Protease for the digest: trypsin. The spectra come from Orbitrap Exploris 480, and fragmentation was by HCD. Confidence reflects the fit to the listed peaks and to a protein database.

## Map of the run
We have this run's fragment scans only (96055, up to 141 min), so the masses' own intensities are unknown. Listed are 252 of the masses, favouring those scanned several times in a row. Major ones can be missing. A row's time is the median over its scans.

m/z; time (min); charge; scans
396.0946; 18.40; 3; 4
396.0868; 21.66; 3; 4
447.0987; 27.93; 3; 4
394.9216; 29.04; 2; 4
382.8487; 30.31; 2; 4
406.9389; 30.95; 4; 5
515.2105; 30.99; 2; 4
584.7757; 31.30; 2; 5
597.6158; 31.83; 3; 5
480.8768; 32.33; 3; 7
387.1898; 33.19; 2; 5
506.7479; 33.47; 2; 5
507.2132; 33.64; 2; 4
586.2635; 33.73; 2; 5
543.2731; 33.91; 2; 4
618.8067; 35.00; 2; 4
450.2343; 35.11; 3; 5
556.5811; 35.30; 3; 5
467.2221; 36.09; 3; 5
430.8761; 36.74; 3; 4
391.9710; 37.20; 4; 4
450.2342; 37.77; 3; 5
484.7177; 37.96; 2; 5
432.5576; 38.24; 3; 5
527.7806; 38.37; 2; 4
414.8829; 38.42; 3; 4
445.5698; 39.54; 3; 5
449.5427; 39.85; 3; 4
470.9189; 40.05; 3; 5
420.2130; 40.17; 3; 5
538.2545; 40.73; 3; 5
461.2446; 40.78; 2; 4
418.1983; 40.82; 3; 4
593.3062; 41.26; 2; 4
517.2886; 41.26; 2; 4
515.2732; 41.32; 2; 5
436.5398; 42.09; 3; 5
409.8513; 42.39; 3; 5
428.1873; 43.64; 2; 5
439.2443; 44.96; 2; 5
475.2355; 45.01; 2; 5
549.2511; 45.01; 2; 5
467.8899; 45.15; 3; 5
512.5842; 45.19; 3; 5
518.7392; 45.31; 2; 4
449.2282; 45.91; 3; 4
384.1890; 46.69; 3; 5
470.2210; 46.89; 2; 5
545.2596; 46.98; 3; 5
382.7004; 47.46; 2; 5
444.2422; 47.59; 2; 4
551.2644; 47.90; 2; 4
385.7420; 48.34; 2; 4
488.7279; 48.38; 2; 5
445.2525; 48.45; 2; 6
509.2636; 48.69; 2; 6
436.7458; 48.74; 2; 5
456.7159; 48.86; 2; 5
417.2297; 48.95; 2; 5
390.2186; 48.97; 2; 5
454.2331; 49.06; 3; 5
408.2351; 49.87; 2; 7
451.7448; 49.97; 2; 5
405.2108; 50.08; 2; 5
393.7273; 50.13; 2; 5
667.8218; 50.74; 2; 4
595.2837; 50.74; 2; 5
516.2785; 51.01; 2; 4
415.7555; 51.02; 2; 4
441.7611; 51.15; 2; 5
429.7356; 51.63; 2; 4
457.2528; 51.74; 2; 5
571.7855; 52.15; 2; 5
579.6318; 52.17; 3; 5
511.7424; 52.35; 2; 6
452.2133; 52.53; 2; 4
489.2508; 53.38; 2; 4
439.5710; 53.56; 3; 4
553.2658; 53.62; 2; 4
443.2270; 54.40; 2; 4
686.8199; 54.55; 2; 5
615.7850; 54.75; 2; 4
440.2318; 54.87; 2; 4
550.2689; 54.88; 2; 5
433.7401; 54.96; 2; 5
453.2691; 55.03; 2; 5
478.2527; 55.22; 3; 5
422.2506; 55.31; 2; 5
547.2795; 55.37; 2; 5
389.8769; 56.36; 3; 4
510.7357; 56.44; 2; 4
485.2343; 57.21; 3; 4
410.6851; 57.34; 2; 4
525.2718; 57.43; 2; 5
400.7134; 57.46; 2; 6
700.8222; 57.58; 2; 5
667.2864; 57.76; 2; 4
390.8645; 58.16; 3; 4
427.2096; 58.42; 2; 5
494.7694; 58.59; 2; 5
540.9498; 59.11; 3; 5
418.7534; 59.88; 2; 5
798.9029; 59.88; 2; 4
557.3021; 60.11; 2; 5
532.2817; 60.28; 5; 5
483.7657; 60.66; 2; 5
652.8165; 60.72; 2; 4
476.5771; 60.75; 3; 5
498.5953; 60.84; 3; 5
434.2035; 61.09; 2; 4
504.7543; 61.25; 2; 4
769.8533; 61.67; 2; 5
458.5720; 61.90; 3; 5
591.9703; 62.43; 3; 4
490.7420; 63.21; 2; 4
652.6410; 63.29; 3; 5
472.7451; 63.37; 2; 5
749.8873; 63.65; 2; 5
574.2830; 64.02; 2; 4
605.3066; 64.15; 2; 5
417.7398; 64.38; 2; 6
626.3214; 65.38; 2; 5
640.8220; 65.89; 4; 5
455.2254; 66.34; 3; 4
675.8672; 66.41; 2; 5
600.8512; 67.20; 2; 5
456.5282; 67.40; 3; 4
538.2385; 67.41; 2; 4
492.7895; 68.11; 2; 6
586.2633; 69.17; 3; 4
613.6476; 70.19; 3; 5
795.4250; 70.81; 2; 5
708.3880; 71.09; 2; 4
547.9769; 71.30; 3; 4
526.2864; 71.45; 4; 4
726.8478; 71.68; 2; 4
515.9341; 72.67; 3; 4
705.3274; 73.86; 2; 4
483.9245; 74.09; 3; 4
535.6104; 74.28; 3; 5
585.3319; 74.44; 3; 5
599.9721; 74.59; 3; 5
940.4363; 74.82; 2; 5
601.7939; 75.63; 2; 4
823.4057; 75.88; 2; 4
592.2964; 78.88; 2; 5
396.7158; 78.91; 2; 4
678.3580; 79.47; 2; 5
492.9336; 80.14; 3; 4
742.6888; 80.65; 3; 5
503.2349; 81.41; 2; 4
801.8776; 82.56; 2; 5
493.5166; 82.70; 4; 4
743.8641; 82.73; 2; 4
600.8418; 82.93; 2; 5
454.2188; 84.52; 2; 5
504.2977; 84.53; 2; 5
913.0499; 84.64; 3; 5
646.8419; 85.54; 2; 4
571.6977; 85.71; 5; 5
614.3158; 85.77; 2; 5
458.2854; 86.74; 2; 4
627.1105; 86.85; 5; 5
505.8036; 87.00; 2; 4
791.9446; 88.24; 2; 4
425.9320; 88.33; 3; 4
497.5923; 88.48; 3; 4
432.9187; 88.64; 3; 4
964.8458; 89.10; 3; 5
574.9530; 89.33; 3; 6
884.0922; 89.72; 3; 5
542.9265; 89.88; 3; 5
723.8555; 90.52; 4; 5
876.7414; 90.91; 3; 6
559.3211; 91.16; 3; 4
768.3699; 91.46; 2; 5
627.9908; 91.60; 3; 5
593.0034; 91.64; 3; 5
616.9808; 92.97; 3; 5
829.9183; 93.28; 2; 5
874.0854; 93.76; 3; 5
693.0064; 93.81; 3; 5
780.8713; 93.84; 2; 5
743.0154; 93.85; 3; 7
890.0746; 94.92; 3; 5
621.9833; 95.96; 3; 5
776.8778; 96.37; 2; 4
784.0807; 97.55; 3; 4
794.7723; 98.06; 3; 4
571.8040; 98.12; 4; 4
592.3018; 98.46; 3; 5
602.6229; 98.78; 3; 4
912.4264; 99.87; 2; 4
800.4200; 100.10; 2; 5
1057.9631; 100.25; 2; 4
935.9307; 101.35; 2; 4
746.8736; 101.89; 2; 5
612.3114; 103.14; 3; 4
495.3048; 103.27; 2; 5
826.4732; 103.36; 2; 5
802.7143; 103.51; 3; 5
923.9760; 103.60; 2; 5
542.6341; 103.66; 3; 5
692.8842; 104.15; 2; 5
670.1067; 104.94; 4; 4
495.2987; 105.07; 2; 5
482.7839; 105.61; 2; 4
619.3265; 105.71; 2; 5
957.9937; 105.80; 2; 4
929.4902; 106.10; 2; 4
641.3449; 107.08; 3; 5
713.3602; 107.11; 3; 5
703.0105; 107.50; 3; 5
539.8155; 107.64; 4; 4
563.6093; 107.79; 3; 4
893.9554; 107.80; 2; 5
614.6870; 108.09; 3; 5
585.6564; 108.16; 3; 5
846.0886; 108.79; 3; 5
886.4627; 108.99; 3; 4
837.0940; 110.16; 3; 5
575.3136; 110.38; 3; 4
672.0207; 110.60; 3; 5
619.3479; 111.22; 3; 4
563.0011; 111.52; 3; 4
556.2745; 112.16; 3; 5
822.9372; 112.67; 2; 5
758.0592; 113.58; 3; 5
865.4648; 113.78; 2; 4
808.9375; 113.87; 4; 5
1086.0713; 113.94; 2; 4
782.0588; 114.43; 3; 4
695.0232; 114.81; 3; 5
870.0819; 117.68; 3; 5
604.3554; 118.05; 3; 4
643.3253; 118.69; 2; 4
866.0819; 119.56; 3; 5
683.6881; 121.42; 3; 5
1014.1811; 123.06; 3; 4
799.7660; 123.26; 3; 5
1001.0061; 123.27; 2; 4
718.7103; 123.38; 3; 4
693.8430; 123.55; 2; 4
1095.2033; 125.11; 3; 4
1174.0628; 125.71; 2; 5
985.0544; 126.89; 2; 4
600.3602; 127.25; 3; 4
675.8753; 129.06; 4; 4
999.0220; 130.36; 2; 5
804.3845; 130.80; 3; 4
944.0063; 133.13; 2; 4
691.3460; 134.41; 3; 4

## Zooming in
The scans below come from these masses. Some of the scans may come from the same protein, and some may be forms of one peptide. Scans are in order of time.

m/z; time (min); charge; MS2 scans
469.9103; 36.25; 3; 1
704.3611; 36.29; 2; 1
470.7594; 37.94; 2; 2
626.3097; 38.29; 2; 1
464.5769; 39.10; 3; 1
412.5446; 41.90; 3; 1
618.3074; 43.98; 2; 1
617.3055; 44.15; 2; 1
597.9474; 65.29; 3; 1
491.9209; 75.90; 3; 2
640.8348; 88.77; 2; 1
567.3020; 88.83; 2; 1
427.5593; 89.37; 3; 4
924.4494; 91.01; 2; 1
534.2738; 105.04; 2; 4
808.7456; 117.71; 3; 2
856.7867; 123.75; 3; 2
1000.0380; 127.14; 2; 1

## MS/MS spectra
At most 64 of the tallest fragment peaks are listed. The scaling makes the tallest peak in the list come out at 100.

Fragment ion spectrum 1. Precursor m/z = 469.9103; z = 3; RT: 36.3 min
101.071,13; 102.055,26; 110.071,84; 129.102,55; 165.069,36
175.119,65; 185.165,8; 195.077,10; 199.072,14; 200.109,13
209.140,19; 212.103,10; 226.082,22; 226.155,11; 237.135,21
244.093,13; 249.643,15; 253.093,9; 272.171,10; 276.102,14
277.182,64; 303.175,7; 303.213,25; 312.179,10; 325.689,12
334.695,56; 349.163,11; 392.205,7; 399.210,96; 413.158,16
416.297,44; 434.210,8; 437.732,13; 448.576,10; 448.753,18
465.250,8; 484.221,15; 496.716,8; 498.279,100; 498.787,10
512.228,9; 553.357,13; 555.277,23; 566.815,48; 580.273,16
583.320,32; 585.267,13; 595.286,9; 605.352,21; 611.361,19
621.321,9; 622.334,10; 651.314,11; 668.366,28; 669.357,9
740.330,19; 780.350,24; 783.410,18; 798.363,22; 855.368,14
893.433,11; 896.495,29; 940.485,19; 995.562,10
Possible peptides:
1. M(ox)QHVIDDHLKR | 0.99
Protein: DUF2218 domain-containing protein (RL0014, Q1MNE3, Rhizobium johnstonii)
Fragment assignments:
mz,ion
498.279,y8^2
110.071,imm H
175.119,y1
277.182,y4^2
334.695,y5^2
566.815,y9^2
416.297,y3
896.495,y7
303.213,y2
237.135,int(HV)
209.140,int(HV-CO)
448.753,y7^2
783.410,y6
413.158,b3
276.102,b2
855.368,b7
101.071,imm Q
553.357,y4
325.689,y5-H2O^2
349.163,b3-CH4SO
448.576,precursor-CH4SO^3
622.334,y10-NH3^2
995.562,y8
212.103,b2-CH4SO
253.093,int(DH)
512.228,b4
496.716,b8^2
392.205,y6^2
Probable co-eluting peptide: ENPKEAEIVSHR (3+, m/z 470.24): b2 244.093, y2 312.179, y3 399.210, y5 611.361, b7 798.363, y8 940.485

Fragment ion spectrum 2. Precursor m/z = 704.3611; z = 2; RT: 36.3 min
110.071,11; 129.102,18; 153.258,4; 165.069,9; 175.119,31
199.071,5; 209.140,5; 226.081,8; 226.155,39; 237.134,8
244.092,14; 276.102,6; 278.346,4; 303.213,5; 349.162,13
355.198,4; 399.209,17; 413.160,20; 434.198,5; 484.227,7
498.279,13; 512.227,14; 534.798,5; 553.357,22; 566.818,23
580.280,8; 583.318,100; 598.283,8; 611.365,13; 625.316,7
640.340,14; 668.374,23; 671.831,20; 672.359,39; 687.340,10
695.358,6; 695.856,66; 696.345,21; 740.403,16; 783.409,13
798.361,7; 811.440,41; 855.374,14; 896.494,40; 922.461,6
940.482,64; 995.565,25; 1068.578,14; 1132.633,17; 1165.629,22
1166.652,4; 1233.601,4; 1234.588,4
The same neutral mass as scan 1, at another charge and at about the same time. Shared peaks include scan 1's y1, y2, y4, y6, y7, y8, y8^2 and y9^2.
Possible peptides:
1. M(ox)QHVIDDHLKR | 0.99
Protein: DUF2218 domain-containing protein (RL0014, Q1MNE3, Rhizobium johnstonii)
Fragment assignments:
mz,ion
695.856,precursor-NH3^2
896.494,y7
672.359,precursor-CH4SO^2
175.119,y1
995.565,y8
668.374,y5
566.818,y9^2
553.357,y4
413.160,b3
1132.633,y9
512.227,b4
855.374,b7
783.409,y6
498.279,y8^2
349.162,b3-CH4SO
110.071,imm H
625.316,b5
695.358,precursor-H2O^2
276.102,b2
303.213,y2
1233.601,b10

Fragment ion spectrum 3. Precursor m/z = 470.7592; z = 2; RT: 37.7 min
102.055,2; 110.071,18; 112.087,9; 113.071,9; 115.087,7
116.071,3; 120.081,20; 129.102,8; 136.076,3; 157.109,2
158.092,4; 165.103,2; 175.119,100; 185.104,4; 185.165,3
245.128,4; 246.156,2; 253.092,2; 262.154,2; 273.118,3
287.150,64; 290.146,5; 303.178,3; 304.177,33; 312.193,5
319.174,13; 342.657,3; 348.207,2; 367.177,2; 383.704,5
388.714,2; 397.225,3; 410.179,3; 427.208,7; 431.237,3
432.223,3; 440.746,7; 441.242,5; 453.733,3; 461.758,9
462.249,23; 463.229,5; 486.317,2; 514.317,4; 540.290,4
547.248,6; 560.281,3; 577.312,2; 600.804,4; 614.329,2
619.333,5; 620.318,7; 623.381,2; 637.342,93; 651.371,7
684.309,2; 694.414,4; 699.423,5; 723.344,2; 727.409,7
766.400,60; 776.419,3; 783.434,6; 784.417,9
Possible peptides:
1. PRFIHDR | 0.25
Fragment assignments:
mz,ion
175.119,y1
766.400,b6
304.177,int(RF)
462.249,precursor-NH3^2
120.081,imm F
110.071,imm H
461.758,precursor-H2O^2
112.087,imm R-NH3
651.371,b5
427.208,y3
383.704,b6^2
290.146,y2
158.092,y1-NH3
540.290,y4
514.317,b4
273.118,y2-NH3
410.179,y3-NH3
157.109,y1-H2O
253.092,int(HD)
623.381,a5
486.317,a4

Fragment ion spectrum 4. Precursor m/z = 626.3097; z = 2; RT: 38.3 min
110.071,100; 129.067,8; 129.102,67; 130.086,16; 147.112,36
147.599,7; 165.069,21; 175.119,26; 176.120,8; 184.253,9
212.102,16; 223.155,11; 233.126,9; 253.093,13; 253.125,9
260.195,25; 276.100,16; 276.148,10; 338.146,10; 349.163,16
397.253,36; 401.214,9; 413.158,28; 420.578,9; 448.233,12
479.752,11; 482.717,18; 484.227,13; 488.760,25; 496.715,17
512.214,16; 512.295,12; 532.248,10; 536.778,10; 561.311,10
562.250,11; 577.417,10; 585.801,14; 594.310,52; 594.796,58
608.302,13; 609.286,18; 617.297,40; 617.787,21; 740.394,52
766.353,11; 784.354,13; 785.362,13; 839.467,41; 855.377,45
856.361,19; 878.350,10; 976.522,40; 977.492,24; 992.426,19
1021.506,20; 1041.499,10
Against scan 2, this peptide measures about 156.10 Da lighter. The peaks in common include that scan's b2, b3 and b7. Moved by the same mass: scan 2's y2 to 147.112 (y1 here), y4 to 397.253 (y3 here), y7 to 740.394 (y6 here), y8 to 839.467 (y7 here), y9 to 976.522 (y8 here).
Possible peptides:
1. M(ox)QHVIDDHLK | 0.99
Protein: DUF2218 domain-containing protein (RL0014, Q1MNE3, Rhizobium johnstonii)
Fragment assignments:
mz,ion
110.071,imm H
129.102,y1-H2O
594.310,precursor-CH4SO^2
740.394,y6
855.377,b7
839.467,y7
976.522,y8
617.297,precursor-H2O^2
147.112,y1
397.253,y3
413.158,b3
488.760,y8^2
260.195,y2
617.787,precursor-NH3^2
992.426,b8
496.715,b8^2
130.086,y1-NH3
276.100,b2
349.163,b3-CH4SO
212.102,b2-CH4SO
253.093,int(DH)
448.233,b4-CH4SO
479.752,y8-H2O^2
561.311,b5-CH4SO

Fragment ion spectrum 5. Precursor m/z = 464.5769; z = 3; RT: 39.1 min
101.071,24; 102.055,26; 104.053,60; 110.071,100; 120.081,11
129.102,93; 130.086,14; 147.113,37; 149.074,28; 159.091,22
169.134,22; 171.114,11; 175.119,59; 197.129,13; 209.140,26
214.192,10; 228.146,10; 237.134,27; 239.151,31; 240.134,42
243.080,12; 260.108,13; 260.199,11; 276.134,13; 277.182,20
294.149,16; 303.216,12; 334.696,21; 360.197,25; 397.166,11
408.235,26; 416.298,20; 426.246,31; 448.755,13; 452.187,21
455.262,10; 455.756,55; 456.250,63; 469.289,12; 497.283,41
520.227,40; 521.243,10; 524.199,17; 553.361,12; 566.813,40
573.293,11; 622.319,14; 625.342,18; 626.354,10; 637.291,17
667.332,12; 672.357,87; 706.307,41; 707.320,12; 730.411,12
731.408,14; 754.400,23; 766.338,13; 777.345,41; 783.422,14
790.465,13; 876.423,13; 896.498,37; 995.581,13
Against scan 2, the neutral mass is about 16.00 Da lighter. Shared peaks include scan 2's y1, y2, y4, y6, y7, y8 and y9^2. Moved by the same mass: scan 2's b2 to 260.108, b3 to 397.166.
Possible peptides:
1. MQHVIDDHLKR | 0.99
Protein: DUF2218 domain-containing protein (RL0014, Q1MNE3, Rhizobium johnstonii)
Fragment assignments:
mz,ion
110.071,imm H
104.053,imm M
175.119,y1
566.813,y9^2
896.498,y7
101.071,imm Q
334.696,y5^2
277.182,y4^2
416.298,y3
622.319,y10-NH3^2
783.422,y6
995.581,y8
448.755,y7^2
260.108,b2
303.216,y2
553.361,y4
707.320,b6-NH3
243.080,b2-NH3
397.166,b3
Probable co-eluting peptide: RAPTAQELDDM(ox)K (3+, m/z 464.23): y1 147.113, b2 228.146, y2 294.149, b4 426.246, b5 497.283, b6 625.342, y5 637.291

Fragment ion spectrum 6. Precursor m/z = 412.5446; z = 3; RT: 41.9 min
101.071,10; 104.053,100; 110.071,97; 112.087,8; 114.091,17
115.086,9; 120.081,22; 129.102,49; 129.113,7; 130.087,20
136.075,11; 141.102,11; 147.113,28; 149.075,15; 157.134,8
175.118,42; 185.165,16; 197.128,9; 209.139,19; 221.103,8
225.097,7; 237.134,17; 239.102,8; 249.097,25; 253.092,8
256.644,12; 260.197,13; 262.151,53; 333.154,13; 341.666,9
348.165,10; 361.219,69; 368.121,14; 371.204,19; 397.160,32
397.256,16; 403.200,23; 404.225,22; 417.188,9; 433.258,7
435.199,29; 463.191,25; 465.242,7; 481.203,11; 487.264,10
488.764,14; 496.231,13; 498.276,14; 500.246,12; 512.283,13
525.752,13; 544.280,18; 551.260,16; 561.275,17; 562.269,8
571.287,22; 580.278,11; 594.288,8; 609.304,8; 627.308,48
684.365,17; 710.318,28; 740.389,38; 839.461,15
Against scan 4, this peptide measures about 15.99 Da lighter. Shared peaks include that scan's y1, y2, y3, y6, y7 and y8^2. Shifted by that mass: scan 4's b3 to 397.160.
Possible peptides:
1. MQHVIDDHLK | 0.99
Protein: DUF2218 domain-containing protein (RL0014, Q1MNE3, Rhizobium johnstonii)
Fragment assignments:
mz,ion
104.053,imm M
110.071,imm H
129.102,y1-H2O
627.308,y5
740.389,y6
397.160,b3
147.113,y1
130.087,y1-NH3
544.280,y9-NH3^2
397.256,y3
839.461,y7
368.121,int(DDH)
488.764,y8^2
496.231,b4
260.197,y2
512.283,y4
256.644,y4^2
481.203,int(IDDH)
101.071,imm Q
609.304,y5-H2O
465.242,int(HVID)

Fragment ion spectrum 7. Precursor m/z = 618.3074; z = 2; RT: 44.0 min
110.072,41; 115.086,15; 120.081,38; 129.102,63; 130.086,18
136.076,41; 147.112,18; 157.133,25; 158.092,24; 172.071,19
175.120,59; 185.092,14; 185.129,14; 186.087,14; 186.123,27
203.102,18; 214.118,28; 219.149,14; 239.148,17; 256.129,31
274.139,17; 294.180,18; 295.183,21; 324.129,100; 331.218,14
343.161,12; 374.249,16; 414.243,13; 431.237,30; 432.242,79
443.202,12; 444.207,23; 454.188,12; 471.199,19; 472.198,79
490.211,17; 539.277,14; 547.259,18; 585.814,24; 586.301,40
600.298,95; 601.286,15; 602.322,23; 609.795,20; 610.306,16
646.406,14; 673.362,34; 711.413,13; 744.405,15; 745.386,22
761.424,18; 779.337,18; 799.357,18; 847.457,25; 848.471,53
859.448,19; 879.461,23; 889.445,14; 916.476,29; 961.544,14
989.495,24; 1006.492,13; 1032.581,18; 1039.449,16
Possible peptides:
1. GNFGNAASTPAAR via the M+2 peak | 0.99
Protein: LacI family transcriptional regulator (RL2797, Q1MFI7, Rhizobium johnstonii)
Fragment assignments:
mz,ion
472.198,b5-H2O
175.120,y1
120.081,imm F
673.362,y7
158.092,y1-NH3
602.322,y6
172.071,b2
490.211,b5
744.405,y8
414.243,y4

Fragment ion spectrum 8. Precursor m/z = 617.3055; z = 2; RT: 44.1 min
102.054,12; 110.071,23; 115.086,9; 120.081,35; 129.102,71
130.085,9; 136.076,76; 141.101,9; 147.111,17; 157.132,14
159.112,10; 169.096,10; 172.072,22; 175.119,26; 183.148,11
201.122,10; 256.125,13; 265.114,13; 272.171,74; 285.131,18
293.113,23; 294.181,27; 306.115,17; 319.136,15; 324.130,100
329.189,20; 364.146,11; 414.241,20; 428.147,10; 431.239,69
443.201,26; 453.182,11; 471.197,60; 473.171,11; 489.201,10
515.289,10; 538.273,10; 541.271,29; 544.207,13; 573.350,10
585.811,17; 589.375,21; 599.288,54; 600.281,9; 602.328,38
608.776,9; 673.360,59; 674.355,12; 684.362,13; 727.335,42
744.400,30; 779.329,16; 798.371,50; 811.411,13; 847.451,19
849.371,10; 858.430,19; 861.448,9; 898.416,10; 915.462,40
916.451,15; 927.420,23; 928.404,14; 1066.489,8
Possible peptides:
1. GNFGNAASTPAAR | 0.99
Protein: LacI family transcriptional regulator (RL2797, Q1MFI7, Rhizobium johnstonii)
Fragment assignments:
mz,ion
673.360,y7
915.462,y10
602.328,y6
120.081,imm F
744.400,y8
175.119,y1
172.072,b2
414.241,y4
858.430,y9
319.136,b3
544.207,b6-NH3
473.171,b5-NH3
515.289,y5

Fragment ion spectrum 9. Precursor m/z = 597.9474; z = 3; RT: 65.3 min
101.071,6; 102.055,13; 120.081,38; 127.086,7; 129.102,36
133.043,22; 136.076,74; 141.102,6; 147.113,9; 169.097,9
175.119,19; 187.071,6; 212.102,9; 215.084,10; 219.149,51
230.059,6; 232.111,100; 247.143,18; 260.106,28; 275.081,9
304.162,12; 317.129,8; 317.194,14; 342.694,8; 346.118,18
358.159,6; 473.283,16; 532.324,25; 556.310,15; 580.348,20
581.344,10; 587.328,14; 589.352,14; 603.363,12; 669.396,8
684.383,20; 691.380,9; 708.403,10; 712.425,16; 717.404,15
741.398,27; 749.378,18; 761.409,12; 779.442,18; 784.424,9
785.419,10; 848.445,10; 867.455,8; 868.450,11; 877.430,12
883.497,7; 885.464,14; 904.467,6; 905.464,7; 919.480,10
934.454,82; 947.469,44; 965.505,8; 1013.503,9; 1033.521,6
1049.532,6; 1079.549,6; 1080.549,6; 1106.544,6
Possible peptides: no reliable match
Some peaks fit a peptide that may have been co-isolated: KGDVGVIDTYGPNGVAAR (3+, m/z 596.98): y1 175.119, y3 317.194, y5 473.283, b6 556.310, y6 587.328, b7 669.396, y7 684.383, y8 741.398, b8 784.424, b9 885.464, y9 904.467

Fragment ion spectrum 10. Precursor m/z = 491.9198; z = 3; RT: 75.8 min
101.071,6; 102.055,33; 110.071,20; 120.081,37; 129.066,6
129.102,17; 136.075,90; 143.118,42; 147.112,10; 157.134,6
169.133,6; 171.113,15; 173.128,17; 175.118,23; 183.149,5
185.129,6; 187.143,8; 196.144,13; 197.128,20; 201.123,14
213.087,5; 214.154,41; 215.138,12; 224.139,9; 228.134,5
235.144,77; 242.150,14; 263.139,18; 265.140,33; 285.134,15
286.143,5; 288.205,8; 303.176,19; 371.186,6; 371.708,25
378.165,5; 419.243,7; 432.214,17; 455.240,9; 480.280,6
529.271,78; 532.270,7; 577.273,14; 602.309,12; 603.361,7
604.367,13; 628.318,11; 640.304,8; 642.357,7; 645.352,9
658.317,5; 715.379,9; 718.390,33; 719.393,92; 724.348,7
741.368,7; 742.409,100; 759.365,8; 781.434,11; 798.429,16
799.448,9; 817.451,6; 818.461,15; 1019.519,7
Possible peptides:
1. AVFHFLTEPEQR | 0.99
Protein: Methyltransferase domain-containing protein (RL2803, Q1MFI1, Rhizobium johnstonii)
Fragment assignments:
mz,ion
529.271,y4
143.118,a2
120.081,imm F
265.140,y4^2
102.055,imm E
175.118,y1
110.071,imm H
303.176,y2
432.214,y3
798.429,b7-H2O
171.113,b2
602.309,b5
455.240,b4
759.365,y6
640.304,y5-H2O
1019.519,y8
371.186,y6-H2O^2
101.071,imm Q
658.317,y5
Probable co-eluting peptide: YVDAIMIR (2+, m/z 490.76): b2 263.139, y2 288.205, b3 378.165, y3 419.243, y5 603.361, y6 718.390

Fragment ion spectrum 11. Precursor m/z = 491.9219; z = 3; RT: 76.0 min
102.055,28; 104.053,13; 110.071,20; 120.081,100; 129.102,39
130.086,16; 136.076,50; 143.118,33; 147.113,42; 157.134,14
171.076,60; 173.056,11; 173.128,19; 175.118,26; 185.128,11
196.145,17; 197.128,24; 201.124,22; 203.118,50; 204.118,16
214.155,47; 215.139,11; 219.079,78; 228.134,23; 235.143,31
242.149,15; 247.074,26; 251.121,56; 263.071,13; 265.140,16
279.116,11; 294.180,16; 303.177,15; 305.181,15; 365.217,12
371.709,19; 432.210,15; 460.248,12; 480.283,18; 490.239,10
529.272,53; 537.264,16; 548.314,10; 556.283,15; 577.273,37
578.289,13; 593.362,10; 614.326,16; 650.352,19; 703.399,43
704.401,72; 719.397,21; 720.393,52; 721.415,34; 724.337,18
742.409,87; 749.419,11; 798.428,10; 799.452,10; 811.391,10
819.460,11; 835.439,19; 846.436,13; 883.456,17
The same precursor as scan 10 and at about the same time. Shared peaks include that scan's y1, y2, y4 and y4^2.
Possible peptides:
1. AVFHFLTEPEQR | 0.90
Protein: Methyltransferase domain-containing protein (RL2803, Q1MFI1, Rhizobium johnstonii)
Fragment assignments:
mz,ion
120.081,imm F
529.272,y4
143.118,a2
102.055,imm E
175.118,y1
110.071,imm H
265.140,y4^2
303.177,y2
798.428,b7-H2O
Probable co-eluting peptide: DMVQNHVLGDFAK (3+, m/z 491.91): y1 147.113, b2 247.074, y3 365.217, y5 537.264, y6 650.352, y7 749.419

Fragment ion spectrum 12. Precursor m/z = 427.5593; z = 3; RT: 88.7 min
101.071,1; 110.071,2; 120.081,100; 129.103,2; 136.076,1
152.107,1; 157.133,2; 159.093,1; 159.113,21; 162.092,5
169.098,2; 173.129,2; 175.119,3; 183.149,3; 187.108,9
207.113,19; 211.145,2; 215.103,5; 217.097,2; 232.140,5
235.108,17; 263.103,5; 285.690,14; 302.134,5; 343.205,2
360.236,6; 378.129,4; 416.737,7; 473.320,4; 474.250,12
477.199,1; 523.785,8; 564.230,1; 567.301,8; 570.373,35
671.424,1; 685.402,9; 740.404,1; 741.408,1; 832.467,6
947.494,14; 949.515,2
Possible peptides:
1. FSVDFDPLKGR | 0.99
Protein: DUF2218 domain-containing protein (RL0014, Q1MNE3, Rhizobium johnstonii)
Fragment assignments:
mz,ion
120.081,imm F
570.373,y5
159.113,int(SV-CO)
207.113,a2
235.108,b2
947.494,y8
285.690,y5^2
474.250,y8^2
187.108,int(SV)
685.402,y6
567.301,y10^2
523.785,y9^2
416.737,y7^2
832.467,y7
360.236,y3
263.103,int(DF)
215.103,int(VD)
302.134,int(SVD)
232.140,y2
378.129,int(DFD)
473.320,y4
183.149,int(PL-CO)
175.119,y1
343.205,y6^2
217.097,b2-H2O
169.098,int(SV-H2O)
211.145,int(PL)
477.199,int(VDFD)

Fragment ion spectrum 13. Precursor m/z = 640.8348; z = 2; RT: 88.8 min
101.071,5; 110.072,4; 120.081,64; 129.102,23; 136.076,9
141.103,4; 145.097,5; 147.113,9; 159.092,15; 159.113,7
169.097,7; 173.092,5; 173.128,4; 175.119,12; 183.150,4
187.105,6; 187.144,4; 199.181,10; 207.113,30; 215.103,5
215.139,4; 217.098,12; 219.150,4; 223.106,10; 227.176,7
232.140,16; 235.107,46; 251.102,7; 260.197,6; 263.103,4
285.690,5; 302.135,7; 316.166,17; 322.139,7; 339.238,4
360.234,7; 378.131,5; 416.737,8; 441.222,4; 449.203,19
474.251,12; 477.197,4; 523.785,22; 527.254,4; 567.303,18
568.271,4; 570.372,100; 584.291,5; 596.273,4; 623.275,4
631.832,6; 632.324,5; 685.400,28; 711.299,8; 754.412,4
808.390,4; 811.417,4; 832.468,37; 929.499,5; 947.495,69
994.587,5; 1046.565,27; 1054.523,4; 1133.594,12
The same neutral mass as scan 12, at another charge and at about the same time. Recurring here: scan 12's y5^2, y6, y7, y7^2, y8, y8^2, y9^2 and y10^2.
Possible peptides:
1. FSVDFDPLKGR | 0.99
Protein: DUF2218 domain-containing protein (RL0014, Q1MNE3, Rhizobium johnstonii)
Fragment assignments:
mz,ion
570.372,y5
947.495,y8
120.081,imm F
235.107,b2
832.468,y7
207.113,a2
685.400,y6
1046.565,y9
523.785,y9^2
449.203,b4
567.303,y10^2
316.166,b3-H2O
232.140,y2
474.251,y8^2
1133.594,y10
217.098,b2-H2O
175.119,y1
416.737,y7^2
711.299,b6
302.135,int(SVD)
360.234,y3
631.832,precursor-H2O^2
378.131,int(DFD)
215.103,int(VD)
285.690,y5^2
632.324,precursor-NH3^2
263.103,int(DF)
339.238,int(PLK)
596.273,b5
477.197,int(VDFD)

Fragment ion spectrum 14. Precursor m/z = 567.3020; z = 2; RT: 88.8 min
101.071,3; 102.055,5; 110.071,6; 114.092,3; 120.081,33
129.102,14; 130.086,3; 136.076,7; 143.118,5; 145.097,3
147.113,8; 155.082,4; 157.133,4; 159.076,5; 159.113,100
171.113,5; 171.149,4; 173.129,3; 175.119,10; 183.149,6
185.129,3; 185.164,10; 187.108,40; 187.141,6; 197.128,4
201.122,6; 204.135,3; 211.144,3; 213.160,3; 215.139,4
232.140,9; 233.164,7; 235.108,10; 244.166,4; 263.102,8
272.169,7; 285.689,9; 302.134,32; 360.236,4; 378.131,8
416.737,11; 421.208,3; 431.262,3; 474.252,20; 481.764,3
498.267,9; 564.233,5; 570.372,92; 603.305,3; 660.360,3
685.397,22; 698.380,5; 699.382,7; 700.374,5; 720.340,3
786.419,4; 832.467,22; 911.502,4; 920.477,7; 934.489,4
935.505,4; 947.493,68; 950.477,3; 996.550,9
Compared with scan 13, this peptide measures about 147.07 Da lighter. Shared peaks include that scan's y3, y5, y5^2, y6, y7, y7^2, y8 and y8^2. Shifted by that mass: that scan's b4 to 302.134 (b3 here), b6 to 564.233 (b5 here).
Possible peptides:
1. SVDFDPLKGR | 0.99
Protein: DUF2218 domain-containing protein (RL0014, Q1MNE3, Rhizobium johnstonii)
Fragment assignments:
mz,ion
159.113,a2
570.372,y5
947.493,y8
187.108,b2
120.081,imm F
302.134,b3
832.467,y7
685.397,y6
474.252,y8^2
416.737,y7^2
175.119,y1
235.108,int(DF-CO)
232.140,y2
285.689,y5^2
378.131,int(DFD)
263.102,int(DF)
183.149,int(PL-CO)
564.233,b5
360.236,y3
211.144,int(PL)

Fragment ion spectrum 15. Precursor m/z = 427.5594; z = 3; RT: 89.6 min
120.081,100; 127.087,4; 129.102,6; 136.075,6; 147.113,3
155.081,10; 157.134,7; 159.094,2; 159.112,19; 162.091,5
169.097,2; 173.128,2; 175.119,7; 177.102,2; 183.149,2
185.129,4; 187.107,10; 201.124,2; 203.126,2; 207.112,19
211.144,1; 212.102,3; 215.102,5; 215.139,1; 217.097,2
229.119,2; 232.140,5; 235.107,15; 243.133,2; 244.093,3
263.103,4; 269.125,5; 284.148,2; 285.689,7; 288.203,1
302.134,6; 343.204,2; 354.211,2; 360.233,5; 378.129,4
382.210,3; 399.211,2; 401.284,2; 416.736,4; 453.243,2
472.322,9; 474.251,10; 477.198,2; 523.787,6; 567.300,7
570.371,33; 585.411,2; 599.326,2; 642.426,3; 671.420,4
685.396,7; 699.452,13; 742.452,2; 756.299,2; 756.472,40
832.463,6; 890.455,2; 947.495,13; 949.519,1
The same precursor as scan 12. Recurring here: scan 12's y6, y6^2, y7, y7^2, y8, y8^2, y9^2 and y10^2.
Possible peptides:
1. FSVDFDPLKGR | 0.99
Protein: DUF2218 domain-containing protein (RL0014, Q1MNE3, Rhizobium johnstonii)
Fragment assignments:
mz,ion
120.081,imm F
570.371,y5
159.112,int(SV-CO)
207.112,a2
235.107,b2
947.495,y8
187.107,int(SV)
474.251,y8^2
685.396,y6
567.300,y10^2
175.119,y1
285.689,y5^2
523.787,y9^2
832.463,y7
302.134,int(SVD)
232.140,y2
215.102,int(VD)
360.233,y3
416.736,y7^2
263.103,int(DF)
378.129,int(DFD)
169.097,int(SV-H2O)
217.097,b2-H2O
183.149,int(PL-CO)
477.198,int(VDFD)
343.204,y6^2
211.144,int(PL)

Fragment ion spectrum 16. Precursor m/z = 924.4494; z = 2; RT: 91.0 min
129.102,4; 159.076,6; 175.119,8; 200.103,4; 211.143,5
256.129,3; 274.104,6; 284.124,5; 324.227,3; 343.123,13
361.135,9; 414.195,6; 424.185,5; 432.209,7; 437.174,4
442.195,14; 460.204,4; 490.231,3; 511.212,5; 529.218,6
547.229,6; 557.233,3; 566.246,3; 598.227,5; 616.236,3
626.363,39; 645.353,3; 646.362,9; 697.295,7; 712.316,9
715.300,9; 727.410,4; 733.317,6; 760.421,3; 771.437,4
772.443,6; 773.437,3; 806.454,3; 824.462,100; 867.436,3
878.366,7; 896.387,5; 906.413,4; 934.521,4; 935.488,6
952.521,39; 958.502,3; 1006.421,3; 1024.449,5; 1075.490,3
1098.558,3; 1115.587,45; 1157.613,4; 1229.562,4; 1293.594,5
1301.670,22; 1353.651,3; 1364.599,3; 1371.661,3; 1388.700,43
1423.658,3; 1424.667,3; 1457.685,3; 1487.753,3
Possible peptides:
1. SADSVSWYQPTPGPSLR | 0.99
Protein: Methyltransferase domain-containing protein (RL2803, Q1MFI1, Rhizobium johnstonii)
Fragment assignments:
mz,ion
824.462,y8
1115.587,y10
1388.700,y12
626.363,y6
952.521,y9
1301.670,y11
442.195,b5-H2O
343.123,b4-H2O
361.135,b4
715.300,b7-H2O
175.119,y1
432.209,a5
878.366,b8-H2O
159.076,b2
274.104,b3
935.488,y9-NH3
733.317,b7
547.229,b6
896.387,b8
1024.449,b9
460.204,b5
934.521,y9-H2O
727.410,y7
1098.558,y10-NH3
1371.661,y12-NH3
256.129,int(TPG)
1487.753,y13
806.454,y8-H2O
1006.421,b9-H2O
490.231,int(YQPT)

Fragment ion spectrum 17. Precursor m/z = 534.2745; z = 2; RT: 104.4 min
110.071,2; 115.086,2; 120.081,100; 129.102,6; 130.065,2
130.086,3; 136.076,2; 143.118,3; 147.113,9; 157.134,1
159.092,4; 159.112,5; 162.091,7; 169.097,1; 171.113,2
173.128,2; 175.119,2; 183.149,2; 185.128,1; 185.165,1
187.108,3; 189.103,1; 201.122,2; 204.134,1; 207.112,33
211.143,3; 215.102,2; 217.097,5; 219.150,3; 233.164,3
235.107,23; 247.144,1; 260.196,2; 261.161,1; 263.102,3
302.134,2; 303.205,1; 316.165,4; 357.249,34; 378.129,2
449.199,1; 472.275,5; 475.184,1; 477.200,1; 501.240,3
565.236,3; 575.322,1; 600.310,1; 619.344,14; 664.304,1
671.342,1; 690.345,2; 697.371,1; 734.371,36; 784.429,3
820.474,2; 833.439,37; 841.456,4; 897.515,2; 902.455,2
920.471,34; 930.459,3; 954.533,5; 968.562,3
Relative to scan 13, this peptide measures about 213.12 Da lighter. The peaks in common include scan 13's b2 and b4. Shifted by that mass: scan 13's y3 to 147.113 (y1 here), y5 to 357.249 (y3 here), y6 to 472.275 (y4 here), y7 to 619.344 (y5 here), y8 to 734.371 (y6 here).
Possible peptides:
1. FSVDFDPLK | 0.99
Protein: DUF2218 domain-containing protein (RL0014, Q1MNE3, Rhizobium johnstonii)
Fragment assignments:
mz,ion
120.081,imm F
833.439,y7
734.371,y6
357.249,y3
920.471,y8
207.112,a2
235.107,b2
619.344,y5
147.113,y1
129.102,y1-H2O
217.097,b2-H2O
159.112,int(SV-CO)
472.275,y4
316.165,b3-H2O
187.108,int(SV)
211.143,int(PL)
263.102,int(DF)
130.086,y1-NH3
902.455,y8-H2O
183.149,int(PL-CO)
378.129,int(DFD)
260.196,y2
215.102,int(VD)
302.134,int(SVD)
475.184,int(DFDP)
477.200,int(VDFD)
169.097,int(SV-H2O)
449.199,b4

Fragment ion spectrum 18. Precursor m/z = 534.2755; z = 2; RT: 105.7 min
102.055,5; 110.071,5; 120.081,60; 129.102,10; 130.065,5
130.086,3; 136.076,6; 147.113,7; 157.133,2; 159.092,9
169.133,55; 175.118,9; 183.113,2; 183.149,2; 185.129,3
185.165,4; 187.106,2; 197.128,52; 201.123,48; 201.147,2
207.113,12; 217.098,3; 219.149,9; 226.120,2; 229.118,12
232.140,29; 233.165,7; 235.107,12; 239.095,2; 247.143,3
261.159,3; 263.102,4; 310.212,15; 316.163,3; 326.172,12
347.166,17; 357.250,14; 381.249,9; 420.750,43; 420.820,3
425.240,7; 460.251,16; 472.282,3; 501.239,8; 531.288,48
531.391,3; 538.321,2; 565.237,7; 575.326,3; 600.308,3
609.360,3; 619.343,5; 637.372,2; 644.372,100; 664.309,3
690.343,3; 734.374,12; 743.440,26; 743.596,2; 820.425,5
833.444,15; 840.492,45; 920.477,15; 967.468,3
The same precursor as scan 17. The peaks in common include that scan's b2, y1, y3, y4, y5, y6, y7 and y8.
Possible peptides:
1. FSVDFDPLK | 0.99
Protein: DUF2218 domain-containing protein (RL0014, Q1MNE3, Rhizobium johnstonii)
Fragment assignments:
mz,ion
120.081,imm F
833.444,y7
920.477,y8
357.250,y3
207.113,a2
235.107,b2
734.374,y6
129.102,y1-H2O
147.113,y1
619.343,y5
316.163,b3-H2O
217.098,b2-H2O
472.282,y4
130.086,y1-NH3

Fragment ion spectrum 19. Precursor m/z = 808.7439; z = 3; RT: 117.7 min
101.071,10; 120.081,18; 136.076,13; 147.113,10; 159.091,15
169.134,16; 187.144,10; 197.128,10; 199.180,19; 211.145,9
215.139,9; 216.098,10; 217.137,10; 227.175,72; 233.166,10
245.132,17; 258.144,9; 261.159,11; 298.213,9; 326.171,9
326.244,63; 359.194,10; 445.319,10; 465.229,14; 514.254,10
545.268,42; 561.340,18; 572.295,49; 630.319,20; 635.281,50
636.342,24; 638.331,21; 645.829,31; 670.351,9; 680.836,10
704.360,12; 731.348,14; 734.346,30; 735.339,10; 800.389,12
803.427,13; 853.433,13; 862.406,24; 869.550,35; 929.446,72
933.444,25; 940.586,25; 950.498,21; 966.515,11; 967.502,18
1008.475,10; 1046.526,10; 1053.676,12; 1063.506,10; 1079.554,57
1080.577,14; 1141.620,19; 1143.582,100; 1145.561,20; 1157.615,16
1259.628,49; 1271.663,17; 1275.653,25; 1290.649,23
Possible peptides:
1. IDGVEPELLQSVSQPTWPESGR | 0.90
Protein: LacI family transcriptional regulator (RL2797, Q1MFI7, Rhizobium johnstonii)
Fragment assignments:
mz,ion
929.446,y8
545.268,y5
159.091,imm W
731.348,y6
465.229,y8^2
853.433,b8
966.515,b9
101.071,imm Q
216.098,y4-NH3^2
514.254,b5
258.144,a3
Probable co-eluting peptide: LLVFPLAQVPEM(ox)SR (2+, m/z 808.45): b2 227.175, b3 326.244, y5 635.281, y6 734.346, y7 862.406, y8 933.444, y9 1046.526, y10 1143.582, y11 1290.649

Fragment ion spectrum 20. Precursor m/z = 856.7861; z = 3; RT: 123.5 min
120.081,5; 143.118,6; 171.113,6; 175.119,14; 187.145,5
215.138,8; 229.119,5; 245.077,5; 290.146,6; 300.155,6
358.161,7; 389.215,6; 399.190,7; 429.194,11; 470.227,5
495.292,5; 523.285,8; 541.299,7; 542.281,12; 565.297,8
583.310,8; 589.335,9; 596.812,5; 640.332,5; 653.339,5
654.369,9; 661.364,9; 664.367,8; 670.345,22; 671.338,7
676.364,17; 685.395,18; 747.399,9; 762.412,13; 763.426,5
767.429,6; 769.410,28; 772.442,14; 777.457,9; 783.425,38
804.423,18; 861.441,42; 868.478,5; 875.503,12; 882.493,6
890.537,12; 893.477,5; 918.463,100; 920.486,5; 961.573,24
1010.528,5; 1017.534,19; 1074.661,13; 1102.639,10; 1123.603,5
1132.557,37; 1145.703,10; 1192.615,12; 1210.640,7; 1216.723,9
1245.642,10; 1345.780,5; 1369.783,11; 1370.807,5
Possible peptides:
1. ALDELQLPATASLIDVGGGASSLVDR | 0.99
Protein: Methyltransferase domain-containing protein (RL2803, Q1MFI1, Rhizobium johnstonii)
Fragment assignments:
mz,ion
918.463,y10
861.441,y9
783.425,b7
1132.557,y12
670.345,b6
1017.534,y11
804.423,y8
676.364,y6
175.119,y1
542.281,b5
1192.615,y24^2
429.194,b4
1245.642,y13
747.399,y7
589.335,y5
358.161,int(LDE)
1210.640,b12
541.299,int(PATASL)
389.215,y3
300.155,b3
290.146,y2
893.477,y19^2
1123.603,b11
229.119,int(LD)
245.077,int(DE)
Probable co-eluting peptide: TLEPGLNLITPFIER (2+, m/z 856.98): b2 215.138, y5 661.364, y6 762.412, y7 875.503, y12 1369.783

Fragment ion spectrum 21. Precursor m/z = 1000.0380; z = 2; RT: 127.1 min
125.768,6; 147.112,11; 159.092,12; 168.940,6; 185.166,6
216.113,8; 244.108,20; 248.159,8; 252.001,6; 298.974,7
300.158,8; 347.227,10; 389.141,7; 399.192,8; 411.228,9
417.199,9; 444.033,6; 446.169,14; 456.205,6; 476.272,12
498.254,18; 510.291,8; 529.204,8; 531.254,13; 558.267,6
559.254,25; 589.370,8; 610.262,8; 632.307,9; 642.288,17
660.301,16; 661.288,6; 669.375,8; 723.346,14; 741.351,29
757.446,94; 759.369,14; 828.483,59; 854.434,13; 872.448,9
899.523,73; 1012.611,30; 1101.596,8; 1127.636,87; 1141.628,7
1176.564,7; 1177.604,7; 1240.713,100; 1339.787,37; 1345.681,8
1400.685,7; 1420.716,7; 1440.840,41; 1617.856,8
Possible peptides:
1. GWSDLTVLDIAAPALEVTK | 0.99
Protein: Methyltransferase domain-containing protein (RL2803, Q1MFI1, Rhizobium johnstonii)
Fragment assignments:
mz,ion
1240.713,y12
757.446,y7
1127.636,y11
899.523,y9
828.483,y8
1440.840,y14
1339.787,y13
1012.611,y10
741.351,b7-H2O
559.254,b5
244.108,b2
642.288,b6-H2O
660.301,b6
446.169,b4
759.369,b7
854.434,b8-H2O
531.254,a5
159.092,imm W
476.272,y4
147.112,y1
347.227,y3
417.199,int(SDLT)
872.448,b8
632.307,a6
248.159,y2
510.291,int(PALEV)
300.158,int(DIA)
216.113,a2

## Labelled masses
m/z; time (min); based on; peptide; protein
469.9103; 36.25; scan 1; M(ox)QHVIDDHLKR; DUF2218 domain-containing protein (Q1MNE3)
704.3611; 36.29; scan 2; M(ox)QHVIDDHLKR; DUF2218 domain-containing protein (Q1MNE3)
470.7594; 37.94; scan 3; PRFIHDR (only a guess); -
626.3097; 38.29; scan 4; M(ox)QHVIDDHLK; DUF2218 domain-containing protein (Q1MNE3)
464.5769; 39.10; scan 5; MQHVIDDHLKR; DUF2218 domain-containing protein (Q1MNE3)
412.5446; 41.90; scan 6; MQHVIDDHLK; DUF2218 domain-containing protein (Q1MNE3)
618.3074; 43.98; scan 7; GNFGNAASTPAAR via the M+2 peak; LacI family transcriptional regulator (Q1MFI7)
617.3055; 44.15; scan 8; GNFGNAASTPAAR; LacI family transcriptional regulator (Q1MFI7)
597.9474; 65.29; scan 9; unlabelled; -
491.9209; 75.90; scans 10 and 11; AVFHFLTEPEQR; Methyltransferase domain-containing protein (Q1MFI1)
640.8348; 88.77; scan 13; FSVDFDPLKGR; DUF2218 domain-containing protein (Q1MNE3)
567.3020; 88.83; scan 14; SVDFDPLKGR; DUF2218 domain-containing protein (Q1MNE3)
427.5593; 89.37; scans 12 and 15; FSVDFDPLKGR; DUF2218 domain-containing protein (Q1MNE3)
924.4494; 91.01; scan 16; SADSVSWYQPTPGPSLR; Methyltransferase domain-containing protein (Q1MFI1)
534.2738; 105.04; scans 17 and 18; FSVDFDPLK; DUF2218 domain-containing protein (Q1MNE3)
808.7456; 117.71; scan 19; IDGVEPELLQSVSQPTWPESGR; LacI family transcriptional regulator (Q1MFI7)
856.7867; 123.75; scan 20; ALDELQLPATASLIDVGGGASSLVDR; Methyltransferase domain-containing protein (Q1MFI1)
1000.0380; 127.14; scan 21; GWSDLTVLDIAAPALEVTK; Methyltransferase domain-containing protein (Q1MFI1)

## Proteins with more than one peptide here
- Scans 1, 2, 4, 5, 6, 12, 13, 14, 15, 17 and 18: 5 peptides of DUF2218 domain-containing protein (RL0014, Q1MNE3, Rhizobium johnstonii). These scans cover residues 32-42 and 75-85 of its 98 residues.
- Scans 7, 8 and 19: 2 peptides of LacI family transcriptional regulator (RL2797, Q1MFI7, Rhizobium johnstonii). These scans cover residues 5-17 and 326-347 of its 347 residues.
- Scans 10, 11, 16, 20 and 21: 4 peptides of Methyltransferase domain-containing protein (RL2803, Q1MFI1, Rhizobium johnstonii). These scans cover residues 53-95, 100-118 and 151-162 of its 241 residues.